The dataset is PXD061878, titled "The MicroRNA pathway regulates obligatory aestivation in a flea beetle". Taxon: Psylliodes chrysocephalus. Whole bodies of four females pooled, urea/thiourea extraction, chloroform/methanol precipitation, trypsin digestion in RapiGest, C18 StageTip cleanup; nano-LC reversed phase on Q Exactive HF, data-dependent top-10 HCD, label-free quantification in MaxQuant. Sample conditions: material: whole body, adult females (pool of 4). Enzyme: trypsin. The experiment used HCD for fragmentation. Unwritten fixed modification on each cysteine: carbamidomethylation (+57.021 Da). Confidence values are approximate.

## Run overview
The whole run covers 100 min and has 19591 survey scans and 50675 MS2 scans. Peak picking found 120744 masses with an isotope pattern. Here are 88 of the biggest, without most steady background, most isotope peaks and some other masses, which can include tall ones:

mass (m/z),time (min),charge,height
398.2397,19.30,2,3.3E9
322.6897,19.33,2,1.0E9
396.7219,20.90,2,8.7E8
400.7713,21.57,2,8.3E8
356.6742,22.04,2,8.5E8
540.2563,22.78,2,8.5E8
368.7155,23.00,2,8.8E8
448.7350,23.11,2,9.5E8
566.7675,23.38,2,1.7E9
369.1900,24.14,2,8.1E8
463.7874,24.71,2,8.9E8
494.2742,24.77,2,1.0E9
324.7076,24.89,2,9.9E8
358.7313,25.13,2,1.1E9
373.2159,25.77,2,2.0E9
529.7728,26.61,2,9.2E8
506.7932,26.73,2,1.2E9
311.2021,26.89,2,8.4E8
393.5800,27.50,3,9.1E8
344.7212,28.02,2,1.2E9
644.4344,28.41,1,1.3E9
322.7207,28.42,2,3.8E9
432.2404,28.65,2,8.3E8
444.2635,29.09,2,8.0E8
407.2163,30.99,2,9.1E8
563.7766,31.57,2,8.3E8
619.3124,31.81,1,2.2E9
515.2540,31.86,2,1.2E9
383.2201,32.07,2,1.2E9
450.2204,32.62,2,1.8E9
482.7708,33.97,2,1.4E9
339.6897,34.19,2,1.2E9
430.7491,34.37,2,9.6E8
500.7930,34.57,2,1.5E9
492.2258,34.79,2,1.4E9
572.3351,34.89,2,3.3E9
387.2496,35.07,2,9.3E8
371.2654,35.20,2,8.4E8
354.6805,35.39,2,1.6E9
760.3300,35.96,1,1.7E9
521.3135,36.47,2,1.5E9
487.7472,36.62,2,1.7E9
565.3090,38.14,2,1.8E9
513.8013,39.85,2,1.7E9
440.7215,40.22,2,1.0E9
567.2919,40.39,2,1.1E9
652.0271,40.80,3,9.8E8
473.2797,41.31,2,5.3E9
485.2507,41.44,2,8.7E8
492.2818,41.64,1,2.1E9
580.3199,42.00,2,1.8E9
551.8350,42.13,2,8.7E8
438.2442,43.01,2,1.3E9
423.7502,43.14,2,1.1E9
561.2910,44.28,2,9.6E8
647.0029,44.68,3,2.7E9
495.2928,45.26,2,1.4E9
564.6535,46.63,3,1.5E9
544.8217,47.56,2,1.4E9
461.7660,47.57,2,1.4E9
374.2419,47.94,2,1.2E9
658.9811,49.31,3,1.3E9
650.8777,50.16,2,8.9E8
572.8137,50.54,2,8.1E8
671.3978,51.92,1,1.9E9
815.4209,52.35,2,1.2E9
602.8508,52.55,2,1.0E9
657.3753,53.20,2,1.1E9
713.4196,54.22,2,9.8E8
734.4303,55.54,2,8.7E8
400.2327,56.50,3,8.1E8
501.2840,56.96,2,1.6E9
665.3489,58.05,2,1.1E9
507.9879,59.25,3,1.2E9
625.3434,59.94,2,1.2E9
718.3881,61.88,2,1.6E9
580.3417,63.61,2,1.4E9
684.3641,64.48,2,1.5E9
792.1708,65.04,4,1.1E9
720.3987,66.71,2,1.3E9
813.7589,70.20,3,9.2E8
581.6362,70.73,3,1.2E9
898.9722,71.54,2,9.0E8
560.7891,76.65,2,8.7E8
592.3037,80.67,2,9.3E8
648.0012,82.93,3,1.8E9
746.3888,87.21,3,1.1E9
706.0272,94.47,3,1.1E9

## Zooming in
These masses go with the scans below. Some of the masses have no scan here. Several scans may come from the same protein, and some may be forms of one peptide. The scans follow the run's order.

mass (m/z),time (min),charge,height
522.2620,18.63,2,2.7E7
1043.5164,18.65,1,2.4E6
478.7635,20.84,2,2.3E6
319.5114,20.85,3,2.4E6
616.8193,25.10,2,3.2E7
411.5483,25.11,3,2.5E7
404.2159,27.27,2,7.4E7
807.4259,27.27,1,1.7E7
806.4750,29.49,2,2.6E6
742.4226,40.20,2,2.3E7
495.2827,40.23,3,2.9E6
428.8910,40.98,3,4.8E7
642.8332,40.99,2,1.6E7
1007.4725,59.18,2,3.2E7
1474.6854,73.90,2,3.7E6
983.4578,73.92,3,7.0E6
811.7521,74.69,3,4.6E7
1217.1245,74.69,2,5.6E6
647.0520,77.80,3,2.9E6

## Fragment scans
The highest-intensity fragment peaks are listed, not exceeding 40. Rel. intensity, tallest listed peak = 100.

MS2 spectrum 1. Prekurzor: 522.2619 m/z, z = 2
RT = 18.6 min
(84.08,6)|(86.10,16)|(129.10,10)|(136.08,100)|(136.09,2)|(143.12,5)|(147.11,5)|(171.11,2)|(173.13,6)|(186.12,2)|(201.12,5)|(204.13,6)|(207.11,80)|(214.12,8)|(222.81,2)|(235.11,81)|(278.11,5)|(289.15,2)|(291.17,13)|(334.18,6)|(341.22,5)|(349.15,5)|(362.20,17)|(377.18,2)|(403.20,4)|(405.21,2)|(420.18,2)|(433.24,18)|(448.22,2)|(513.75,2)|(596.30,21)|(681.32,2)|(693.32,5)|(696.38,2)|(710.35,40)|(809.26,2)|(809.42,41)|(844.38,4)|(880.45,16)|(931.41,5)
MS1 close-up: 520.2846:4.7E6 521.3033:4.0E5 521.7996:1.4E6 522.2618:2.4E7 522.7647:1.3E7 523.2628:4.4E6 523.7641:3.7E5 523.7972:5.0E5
Matches:
1. YAVNYAASGK | 0.99
Protein: Pyruvate dehydrogenase E1 component subunit alpha (PSYICH_LOCUS2013, A0A9P0CGI7)
Assignments: 136.08 is imm. Y; 235.11 is b2; 207.11 is a2; 809.42 is y8; 710.35 is y7; 596.30 is y6; 433.24 is y5; 362.20 is y4; 880.45 is y9; 291.17 is y3; 129.10 is y1-H2O; 214.12 is int. VN; 84.08 is imm. K-NH3; 204.13 is y2; 334.18 is b3; 278.11 is int. NY; 143.12 is int. AV-CO; 147.11 is y1; 349.15 is int. NYA; 693.32 is y7-NH3; 405.21 is y8²⁺; 448.22 is b4; 513.75 is precursor-NH3²⁺; 186.12 is y2-H2O; 377.18 is int. VNY; 171.11 is int. AV

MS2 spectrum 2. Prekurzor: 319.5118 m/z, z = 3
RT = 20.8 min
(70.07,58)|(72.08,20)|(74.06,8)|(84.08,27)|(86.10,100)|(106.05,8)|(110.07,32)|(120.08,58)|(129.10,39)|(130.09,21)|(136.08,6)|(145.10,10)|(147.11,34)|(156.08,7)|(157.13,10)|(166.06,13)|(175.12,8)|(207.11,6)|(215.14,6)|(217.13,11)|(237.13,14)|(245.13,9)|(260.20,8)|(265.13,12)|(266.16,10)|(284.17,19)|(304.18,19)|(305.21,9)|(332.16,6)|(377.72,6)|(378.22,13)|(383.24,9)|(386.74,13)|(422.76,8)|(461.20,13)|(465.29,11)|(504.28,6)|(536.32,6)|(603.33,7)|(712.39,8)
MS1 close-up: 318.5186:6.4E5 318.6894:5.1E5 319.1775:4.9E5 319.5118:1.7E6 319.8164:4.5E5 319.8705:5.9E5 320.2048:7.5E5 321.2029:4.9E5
Matches:
1. PFSELVHK | 0.99
Protein: Pyruvate dehydrogenase E1 component subunit alpha (PSYICH_LOCUS2013, A0A9P0CGI7)
Assignments: 86.10 is imm. L/I; 70.07 is imm. P; 120.08 is imm. F; 129.10 is y1-H2O; 147.11 is y1; 110.07 is imm. H; 84.08 is imm. K-NH3; 130.09 is y1-NH3; 72.08 is imm. V; 284.17 is y2; 304.18 is y5-H2O²⁺; 237.13 is int. VH; 461.20 is b4; 217.13 is a2; 266.16 is y2-H2O; 383.24 is y3; 245.13 is b2; 74.06 is y1²⁺; 712.39 is y6; 332.16 is b3

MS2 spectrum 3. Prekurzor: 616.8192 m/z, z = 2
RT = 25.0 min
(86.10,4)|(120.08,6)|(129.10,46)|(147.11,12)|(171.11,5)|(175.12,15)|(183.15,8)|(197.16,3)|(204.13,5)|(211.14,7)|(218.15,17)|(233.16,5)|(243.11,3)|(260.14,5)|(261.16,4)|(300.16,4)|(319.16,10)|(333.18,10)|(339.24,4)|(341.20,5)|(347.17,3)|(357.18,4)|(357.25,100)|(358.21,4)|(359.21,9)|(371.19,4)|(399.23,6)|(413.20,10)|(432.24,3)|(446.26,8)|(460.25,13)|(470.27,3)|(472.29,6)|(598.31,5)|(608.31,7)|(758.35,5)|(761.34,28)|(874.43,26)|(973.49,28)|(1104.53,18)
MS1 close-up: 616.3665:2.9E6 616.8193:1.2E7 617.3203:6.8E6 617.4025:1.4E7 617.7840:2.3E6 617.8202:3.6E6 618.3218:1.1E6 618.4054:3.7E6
Matches:
1. KMVLGEDIGDR | 0.99
Protein: Uncharacterized protein (PSYICH_LOCUS1980, A0A9P0G516)
Assignments: 973.49 is y9; 761.34 is y7; 874.43 is y8; 1104.53 is y10; 175.12 is y1; 460.25 is y4; 359.21 is b3; 608.31 is precursor-NH3²⁺; 399.23 is int. VLGE; 472.29 is b4; 260.14 is b2; 341.20 is b3-H2O; 300.16 is int. LGE; 86.10 is imm. L/I; 243.11 is b2-NH3; 347.17 is y3

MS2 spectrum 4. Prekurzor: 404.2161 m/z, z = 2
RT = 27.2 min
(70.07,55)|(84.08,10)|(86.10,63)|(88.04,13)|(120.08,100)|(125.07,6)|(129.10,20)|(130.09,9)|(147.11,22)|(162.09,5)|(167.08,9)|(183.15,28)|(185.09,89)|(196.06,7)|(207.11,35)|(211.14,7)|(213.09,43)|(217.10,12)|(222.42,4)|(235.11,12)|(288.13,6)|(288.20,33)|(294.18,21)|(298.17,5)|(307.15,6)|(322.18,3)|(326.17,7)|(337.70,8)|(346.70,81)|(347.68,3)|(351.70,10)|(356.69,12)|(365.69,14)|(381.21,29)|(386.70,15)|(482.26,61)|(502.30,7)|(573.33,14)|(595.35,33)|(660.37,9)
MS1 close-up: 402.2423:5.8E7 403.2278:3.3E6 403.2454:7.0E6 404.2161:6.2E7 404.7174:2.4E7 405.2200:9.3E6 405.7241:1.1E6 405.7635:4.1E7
Matches:
1. DPITSFK | 0.99
Protein: Pyruvate dehydrogenase E1 component subunit alpha (PSYICH_LOCUS2013, A0A9P0CGI7)
Assignments: 120.08 is imm. F; 185.09 is a2; 346.70 is y6²⁺; 86.10 is imm. L/I; 482.26 is y4; 70.07 is imm. P; 213.09 is b2; 207.11 is int. SF-CO; 595.35 is y5; 381.21 is y3; 183.15 is int. PI-CO; 147.11 is y1; 294.18 is y2; 129.10 is y1-H2O; 88.04 is a1; 235.11 is int. SF; 217.10 is int. SF-H2O; 84.08 is imm. K-NH3; 130.09 is y1-NH3; 337.70 is y6-H2O²⁺; 211.14 is int. PI; 326.17 is b3; 298.17 is y5²⁺

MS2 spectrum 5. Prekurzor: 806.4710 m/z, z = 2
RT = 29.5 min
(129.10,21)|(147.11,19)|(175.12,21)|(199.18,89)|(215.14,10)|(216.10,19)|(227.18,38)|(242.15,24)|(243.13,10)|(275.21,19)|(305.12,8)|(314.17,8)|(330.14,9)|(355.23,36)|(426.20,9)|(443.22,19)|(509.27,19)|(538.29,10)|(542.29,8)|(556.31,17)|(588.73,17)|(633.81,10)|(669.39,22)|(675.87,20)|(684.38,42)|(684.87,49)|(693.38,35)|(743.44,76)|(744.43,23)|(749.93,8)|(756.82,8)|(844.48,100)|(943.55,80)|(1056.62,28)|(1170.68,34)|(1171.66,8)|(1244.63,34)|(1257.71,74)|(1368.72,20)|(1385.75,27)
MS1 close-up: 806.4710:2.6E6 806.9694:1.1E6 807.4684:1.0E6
Matches:
1. IIQSNLVTPEEIKK | 0.99
Protein: Pyruvate dehydrogenase E1 component subunit alpha (PSYICH_LOCUS2013, A0A9P0CGI7)
Assignments: 844.48 is y7; 199.18 is a2; 943.55 is y8; 743.44 is y6; 1257.71 is y11; 684.87 is y12-NH3²⁺; 684.38 is y12-H2O²⁺; 227.18 is b2; 355.23 is b3; 693.38 is y12²⁺; 1170.68 is y10; 1056.62 is y9; 1385.75 is y12; 242.15 is int. IQ; 669.39 is b6; 129.10 is y1-H2O; 1368.72 is y12-NH3; 275.21 is y2; 147.11 is y1; 216.10 is int. QS; 443.22 is int. IQSN; 556.31 is b5; 243.13 is int. EI; 215.14 is int. EI-CO; 538.29 is b5-H2O; 330.14 is int. QSN; 749.93 is y13²⁺

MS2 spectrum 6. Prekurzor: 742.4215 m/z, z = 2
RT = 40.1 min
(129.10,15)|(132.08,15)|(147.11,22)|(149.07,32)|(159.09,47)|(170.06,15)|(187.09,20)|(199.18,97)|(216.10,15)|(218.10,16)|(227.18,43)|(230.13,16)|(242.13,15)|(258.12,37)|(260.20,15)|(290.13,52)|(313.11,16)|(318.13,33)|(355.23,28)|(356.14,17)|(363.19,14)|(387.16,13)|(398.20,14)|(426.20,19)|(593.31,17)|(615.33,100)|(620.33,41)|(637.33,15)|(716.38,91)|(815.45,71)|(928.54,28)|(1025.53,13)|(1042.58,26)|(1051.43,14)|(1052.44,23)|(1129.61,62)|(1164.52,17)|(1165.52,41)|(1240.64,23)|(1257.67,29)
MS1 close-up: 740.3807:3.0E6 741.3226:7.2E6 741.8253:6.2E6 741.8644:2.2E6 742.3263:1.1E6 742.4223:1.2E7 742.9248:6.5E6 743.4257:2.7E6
Relative to scan 5, the neutral mass is about 128.10 Da lighter. Shared peaks include scan 5's b2, b3 and y1. Moved by the same mass: that scan's y6 to 615.33 (y5 here), y7 to 716.38 (y6 here), y8 to 815.45 (y7 here), y9 to 928.54 (y8 here), y10 to 1042.58 (y9 here).
Matches:
1. IIQSNLVTPEEIK | 0.99
Protein: Pyruvate dehydrogenase E1 component subunit alpha (PSYICH_LOCUS2013, A0A9P0CGI7)
Assignments: 615.33 is y5; 199.18 is a2; 716.38 is y6; 815.45 is y7; 1129.61 is y10; 227.18 is b2; 620.33 is y11-H2O²⁺; 1257.67 is y11; 928.54 is y8; 355.23 is b3; 1042.58 is y9; 1240.64 is y11-NH3; 147.11 is y1; 356.14 is int. PEE; 216.10 is int. QS; 260.20 is y2; 129.10 is y1-H2O

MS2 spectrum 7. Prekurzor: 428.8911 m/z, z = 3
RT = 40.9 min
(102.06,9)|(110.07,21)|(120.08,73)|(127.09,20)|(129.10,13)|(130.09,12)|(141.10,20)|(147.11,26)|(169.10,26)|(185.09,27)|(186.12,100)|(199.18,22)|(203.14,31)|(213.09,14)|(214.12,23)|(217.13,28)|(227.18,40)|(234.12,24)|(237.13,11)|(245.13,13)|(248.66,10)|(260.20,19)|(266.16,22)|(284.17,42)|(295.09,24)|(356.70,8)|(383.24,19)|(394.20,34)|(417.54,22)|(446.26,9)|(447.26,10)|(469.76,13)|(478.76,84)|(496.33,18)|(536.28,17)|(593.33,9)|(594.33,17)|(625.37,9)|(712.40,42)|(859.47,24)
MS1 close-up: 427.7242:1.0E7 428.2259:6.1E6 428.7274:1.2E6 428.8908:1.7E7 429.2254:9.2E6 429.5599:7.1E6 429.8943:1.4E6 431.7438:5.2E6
Relative to scan 2, this peptide measures about 328.14 Da heavier. Shared peaks include that scan's y1, y2, y3 and y6.
Matches:
1. NVDPFSELVHK | 0.99
Protein: Pyruvate dehydrogenase E1 component subunit alpha (PSYICH_LOCUS2013, A0A9P0CGI7)
Assignments: 186.12 is a2; 478.76 is y8²⁺; 120.08 is imm. F; 712.40 is y6; 284.17 is y2; 217.13 is int. PF-CO; 185.09 is int. DP-CO; 147.11 is y1; 859.47 is y7; 214.12 is b2; 266.16 is y2-H2O; 110.07 is imm. H; 383.24 is y3; 496.33 is y4; 536.28 is y9²⁺; 213.09 is int. DP; 129.10 is y1-H2O; 245.13 is int. PF; 469.76 is y8-H2O²⁺; 130.09 is y1-NH3; 237.13 is int. VH; 248.66 is y4²⁺; 625.37 is y5; 102.06 is imm. E; 356.70 is y6²⁺

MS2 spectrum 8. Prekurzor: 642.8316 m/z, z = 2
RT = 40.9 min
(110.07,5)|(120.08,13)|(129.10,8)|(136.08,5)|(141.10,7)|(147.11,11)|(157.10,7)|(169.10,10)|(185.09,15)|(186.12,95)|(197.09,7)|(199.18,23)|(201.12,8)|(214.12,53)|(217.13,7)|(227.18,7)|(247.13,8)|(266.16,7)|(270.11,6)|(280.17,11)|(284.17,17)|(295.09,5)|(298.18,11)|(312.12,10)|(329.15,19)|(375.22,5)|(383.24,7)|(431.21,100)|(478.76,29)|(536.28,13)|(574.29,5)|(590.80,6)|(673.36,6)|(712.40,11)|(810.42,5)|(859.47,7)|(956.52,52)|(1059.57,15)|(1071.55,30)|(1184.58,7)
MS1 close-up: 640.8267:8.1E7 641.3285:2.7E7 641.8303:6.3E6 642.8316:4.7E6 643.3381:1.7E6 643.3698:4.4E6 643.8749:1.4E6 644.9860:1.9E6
Same neutral mass as scan 7, at another charge and at about the same time. Recurring here: that scan's b2, y1, y2, y3, y6, y7, y8²⁺ and y9²⁺.
Matches:
1. NVDPFSELVHK | 0.99
Protein: Pyruvate dehydrogenase E1 component subunit alpha (PSYICH_LOCUS2013, A0A9P0CGI7)
Assignments: 186.12 is a2; 214.12 is b2; 956.52 is y8; 1071.55 is y9; 478.76 is y8²⁺; 329.15 is b3; 284.17 is y2; 536.28 is y9²⁺; 120.08 is imm. F; 712.40 is y6; 147.11 is y1; 312.12 is b3-NH3; 129.10 is y1-H2O; 859.47 is y7; 197.09 is b2-NH3; 383.24 is y3; 266.16 is y2-H2O; 673.36 is int. PFSELV; 110.07 is imm. H; 574.29 is int. PFSEL

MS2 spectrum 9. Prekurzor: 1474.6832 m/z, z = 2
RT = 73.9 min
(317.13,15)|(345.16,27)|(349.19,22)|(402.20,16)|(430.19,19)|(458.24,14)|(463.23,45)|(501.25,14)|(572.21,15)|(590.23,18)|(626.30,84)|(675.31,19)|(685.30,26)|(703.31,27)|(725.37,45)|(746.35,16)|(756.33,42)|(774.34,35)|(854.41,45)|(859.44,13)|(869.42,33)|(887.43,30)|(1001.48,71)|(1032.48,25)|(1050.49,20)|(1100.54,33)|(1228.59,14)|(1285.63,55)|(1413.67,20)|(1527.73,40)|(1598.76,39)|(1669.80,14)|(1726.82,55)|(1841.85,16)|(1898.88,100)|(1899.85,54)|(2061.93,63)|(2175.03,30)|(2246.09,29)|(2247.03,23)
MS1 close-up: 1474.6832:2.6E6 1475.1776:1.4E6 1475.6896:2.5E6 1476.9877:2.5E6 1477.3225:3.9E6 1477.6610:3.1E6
Matches:
1. GTDGVCIALYGDGAANQGQVFEVYNMAK | 0.99
Protein: Pyruvate dehydrogenase E1 component subunit alpha (PSYICH_LOCUS2013, A0A9P0CGI7)
Assignments: 1898.88 is y18; 626.30 is y5; 1001.48 is y8; 2061.93 is y19; 1285.63 is y11; 1726.82 is y16; 463.23 is y4; 725.37 is y6; 854.41 is y7; 756.33 is b8-H2O; 1527.73 is y13; 1598.76 is y14; 774.34 is b8; 869.42 is b9-H2O; 1100.54 is y9; 2175.03 is y20; 887.43 is b9; 703.31 is b7; 345.16 is int. CIA; 685.30 is b7-H2O; 1032.48 is b10-H2O; 349.19 is y3; 1413.67 is y12; 1050.49 is b10; 430.19 is b5; 675.31 is a7; 590.23 is b6; 1841.85 is y17; 402.20 is a5; 746.35 is a8; 572.21 is b6-H2O; 317.13 is int. GVC; 1669.80 is y15; 458.24 is int. CIAL; 1228.59 is y10; 859.44 is a9

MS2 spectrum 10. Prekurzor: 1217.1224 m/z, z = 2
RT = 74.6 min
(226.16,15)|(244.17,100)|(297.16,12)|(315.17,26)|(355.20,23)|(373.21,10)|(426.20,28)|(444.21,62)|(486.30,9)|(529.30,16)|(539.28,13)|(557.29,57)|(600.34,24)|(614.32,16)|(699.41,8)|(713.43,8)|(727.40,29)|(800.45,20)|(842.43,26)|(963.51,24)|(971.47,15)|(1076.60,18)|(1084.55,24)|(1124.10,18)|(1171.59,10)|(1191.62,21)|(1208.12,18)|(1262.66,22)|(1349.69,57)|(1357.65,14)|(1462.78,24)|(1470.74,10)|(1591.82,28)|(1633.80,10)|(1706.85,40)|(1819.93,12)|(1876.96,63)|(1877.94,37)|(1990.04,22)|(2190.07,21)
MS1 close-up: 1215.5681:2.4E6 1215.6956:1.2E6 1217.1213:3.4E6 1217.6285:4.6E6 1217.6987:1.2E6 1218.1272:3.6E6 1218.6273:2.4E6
Matches:
1. ADKEIGLDELSADIYSLNLEPK | 0.99
Protein: Pyruvate dehydrogenase E1 component subunit alpha (PSYICH_LOCUS2013, A0A9P0CGI7)
Assignments: 244.17 is y2; 1876.96 is y17; 444.21 is b4; 557.29 is b5; 1349.69 is y12; 1706.85 is y15; 727.40 is b7; 426.20 is b4-H2O; 1591.82 is y14; 315.17 is b3; 842.43 is b8; 1462.78 is y13; 600.34 is y5; 963.51 is y8; 1084.55 is b10; 355.20 is y3-H2O; 1262.66 is y11; 1990.04 is y18; 1191.62 is y10; 2190.07 is b20; 800.45 is y7; 1076.60 is y9; 1208.12 is precursor-H2O²⁺; 1124.10 is y20²⁺; 529.30 is a5; 614.32 is b6; 971.47 is b9; 226.16 is y2-H2O; 1357.65 is b13; 539.28 is b5-H2O; 1819.93 is y16; 297.16 is b3-H2O; 1171.59 is b11; 373.21 is y3; 1633.80 is b15; 1470.74 is b14; 486.30 is y4; 699.41 is a7; 713.43 is y6

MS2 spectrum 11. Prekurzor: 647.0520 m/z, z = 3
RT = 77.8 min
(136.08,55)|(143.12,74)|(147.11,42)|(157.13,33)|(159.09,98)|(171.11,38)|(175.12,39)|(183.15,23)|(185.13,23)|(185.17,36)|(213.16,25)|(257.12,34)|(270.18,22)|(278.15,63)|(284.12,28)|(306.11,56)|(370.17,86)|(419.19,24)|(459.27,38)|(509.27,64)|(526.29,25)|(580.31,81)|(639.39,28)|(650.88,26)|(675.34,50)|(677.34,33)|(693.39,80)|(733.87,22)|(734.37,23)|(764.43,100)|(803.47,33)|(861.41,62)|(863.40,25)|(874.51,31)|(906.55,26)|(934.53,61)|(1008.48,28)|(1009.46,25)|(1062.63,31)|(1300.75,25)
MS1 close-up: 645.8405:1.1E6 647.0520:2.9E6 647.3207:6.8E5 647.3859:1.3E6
Matches:
1. GIVGAQIPLGVGIALAAQYK | 0.99
Protein: Pyruvate dehydrogenase E1 component subunit alpha (PSYICH_LOCUS2013, A0A9P0CGI7)
Assignments: 764.43 is y7; 580.31 is y5; 693.39 is y6; 143.12 is a2; 509.27 is y4; 934.53 is y9; 136.08 is imm. Y; 147.11 is y1; 171.11 is b2; 185.17 is int. IV-CO; 257.12 is int. GAQ; 157.13 is int. IA-CO; 1062.63 is b12; 639.39 is b7; 906.55 is b10; 650.88 is y13²⁺; 213.16 is int. IV; 526.29 is b6; 1300.75 is y13; 185.13 is int. IA; 270.18 is b3

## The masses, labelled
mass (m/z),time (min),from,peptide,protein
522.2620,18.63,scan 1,YAVNYAASGK,Pyruvate dehydrogenase E1 component subunit alpha (A0A9P0CGI7)
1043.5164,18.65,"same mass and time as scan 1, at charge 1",YAVNYAASGK,Pyruvate dehydrogenase E1 component subunit alpha (A0A9P0CGI7)
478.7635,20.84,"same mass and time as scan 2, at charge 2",PFSELVHK,Pyruvate dehydrogenase E1 component subunit alpha (A0A9P0CGI7)
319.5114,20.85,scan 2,PFSELVHK,Pyruvate dehydrogenase E1 component subunit alpha (A0A9P0CGI7)
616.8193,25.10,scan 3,KMVLGEDIGDR,Uncharacterized protein (A0A9P0G516)
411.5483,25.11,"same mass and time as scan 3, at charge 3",KMVLGEDIGDR,Uncharacterized protein (A0A9P0G516)
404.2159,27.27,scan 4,DPITSFK,Pyruvate dehydrogenase E1 component subunit alpha (A0A9P0CGI7)
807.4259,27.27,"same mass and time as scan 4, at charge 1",DPITSFK,Pyruvate dehydrogenase E1 component subunit alpha (A0A9P0CGI7)
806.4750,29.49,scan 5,IIQSNLVTPEEIKK,Pyruvate dehydrogenase E1 component subunit alpha (A0A9P0CGI7)
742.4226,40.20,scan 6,IIQSNLVTPEEIK,Pyruvate dehydrogenase E1 component subunit alpha (A0A9P0CGI7)
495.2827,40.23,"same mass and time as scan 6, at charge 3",IIQSNLVTPEEIK,Pyruvate dehydrogenase E1 component subunit alpha (A0A9P0CGI7)
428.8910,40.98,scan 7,NVDPFSELVHK,Pyruvate dehydrogenase E1 component subunit alpha (A0A9P0CGI7)
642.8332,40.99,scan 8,NVDPFSELVHK,Pyruvate dehydrogenase E1 component subunit alpha (A0A9P0CGI7)
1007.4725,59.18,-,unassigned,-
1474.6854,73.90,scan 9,GTDGVCIALYGDGAANQGQVFEVYNMAK,Pyruvate dehydrogenase E1 component subunit alpha (A0A9P0CGI7)
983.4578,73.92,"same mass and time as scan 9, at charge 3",GTDGVCIALYGDGAANQGQVFEVYNMAK,Pyruvate dehydrogenase E1 component subunit alpha (A0A9P0CGI7)
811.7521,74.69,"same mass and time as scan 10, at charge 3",ADKEIGLDELSADIYSLNLEPK,Pyruvate dehydrogenase E1 component subunit alpha (A0A9P0CGI7)
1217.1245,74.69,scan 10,ADKEIGLDELSADIYSLNLEPK,Pyruvate dehydrogenase E1 component subunit alpha (A0A9P0CGI7)
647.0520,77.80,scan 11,GIVGAQIPLGVGIALAAQYK,Pyruvate dehydrogenase E1 component subunit alpha (A0A9P0CGI7)

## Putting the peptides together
- Scans 1, 2, 4, 5, 6, 7, 8, 9, 10 and 11: 9 peptides of Pyruvate dehydrogenase E1 component subunit alpha (PSYICH_LOCUS2013, A0A9P0CGI7). These scans cover residues 164-211, 267-276, 314-320, 323-336, 354-375 and 378-388 of its 396 residues.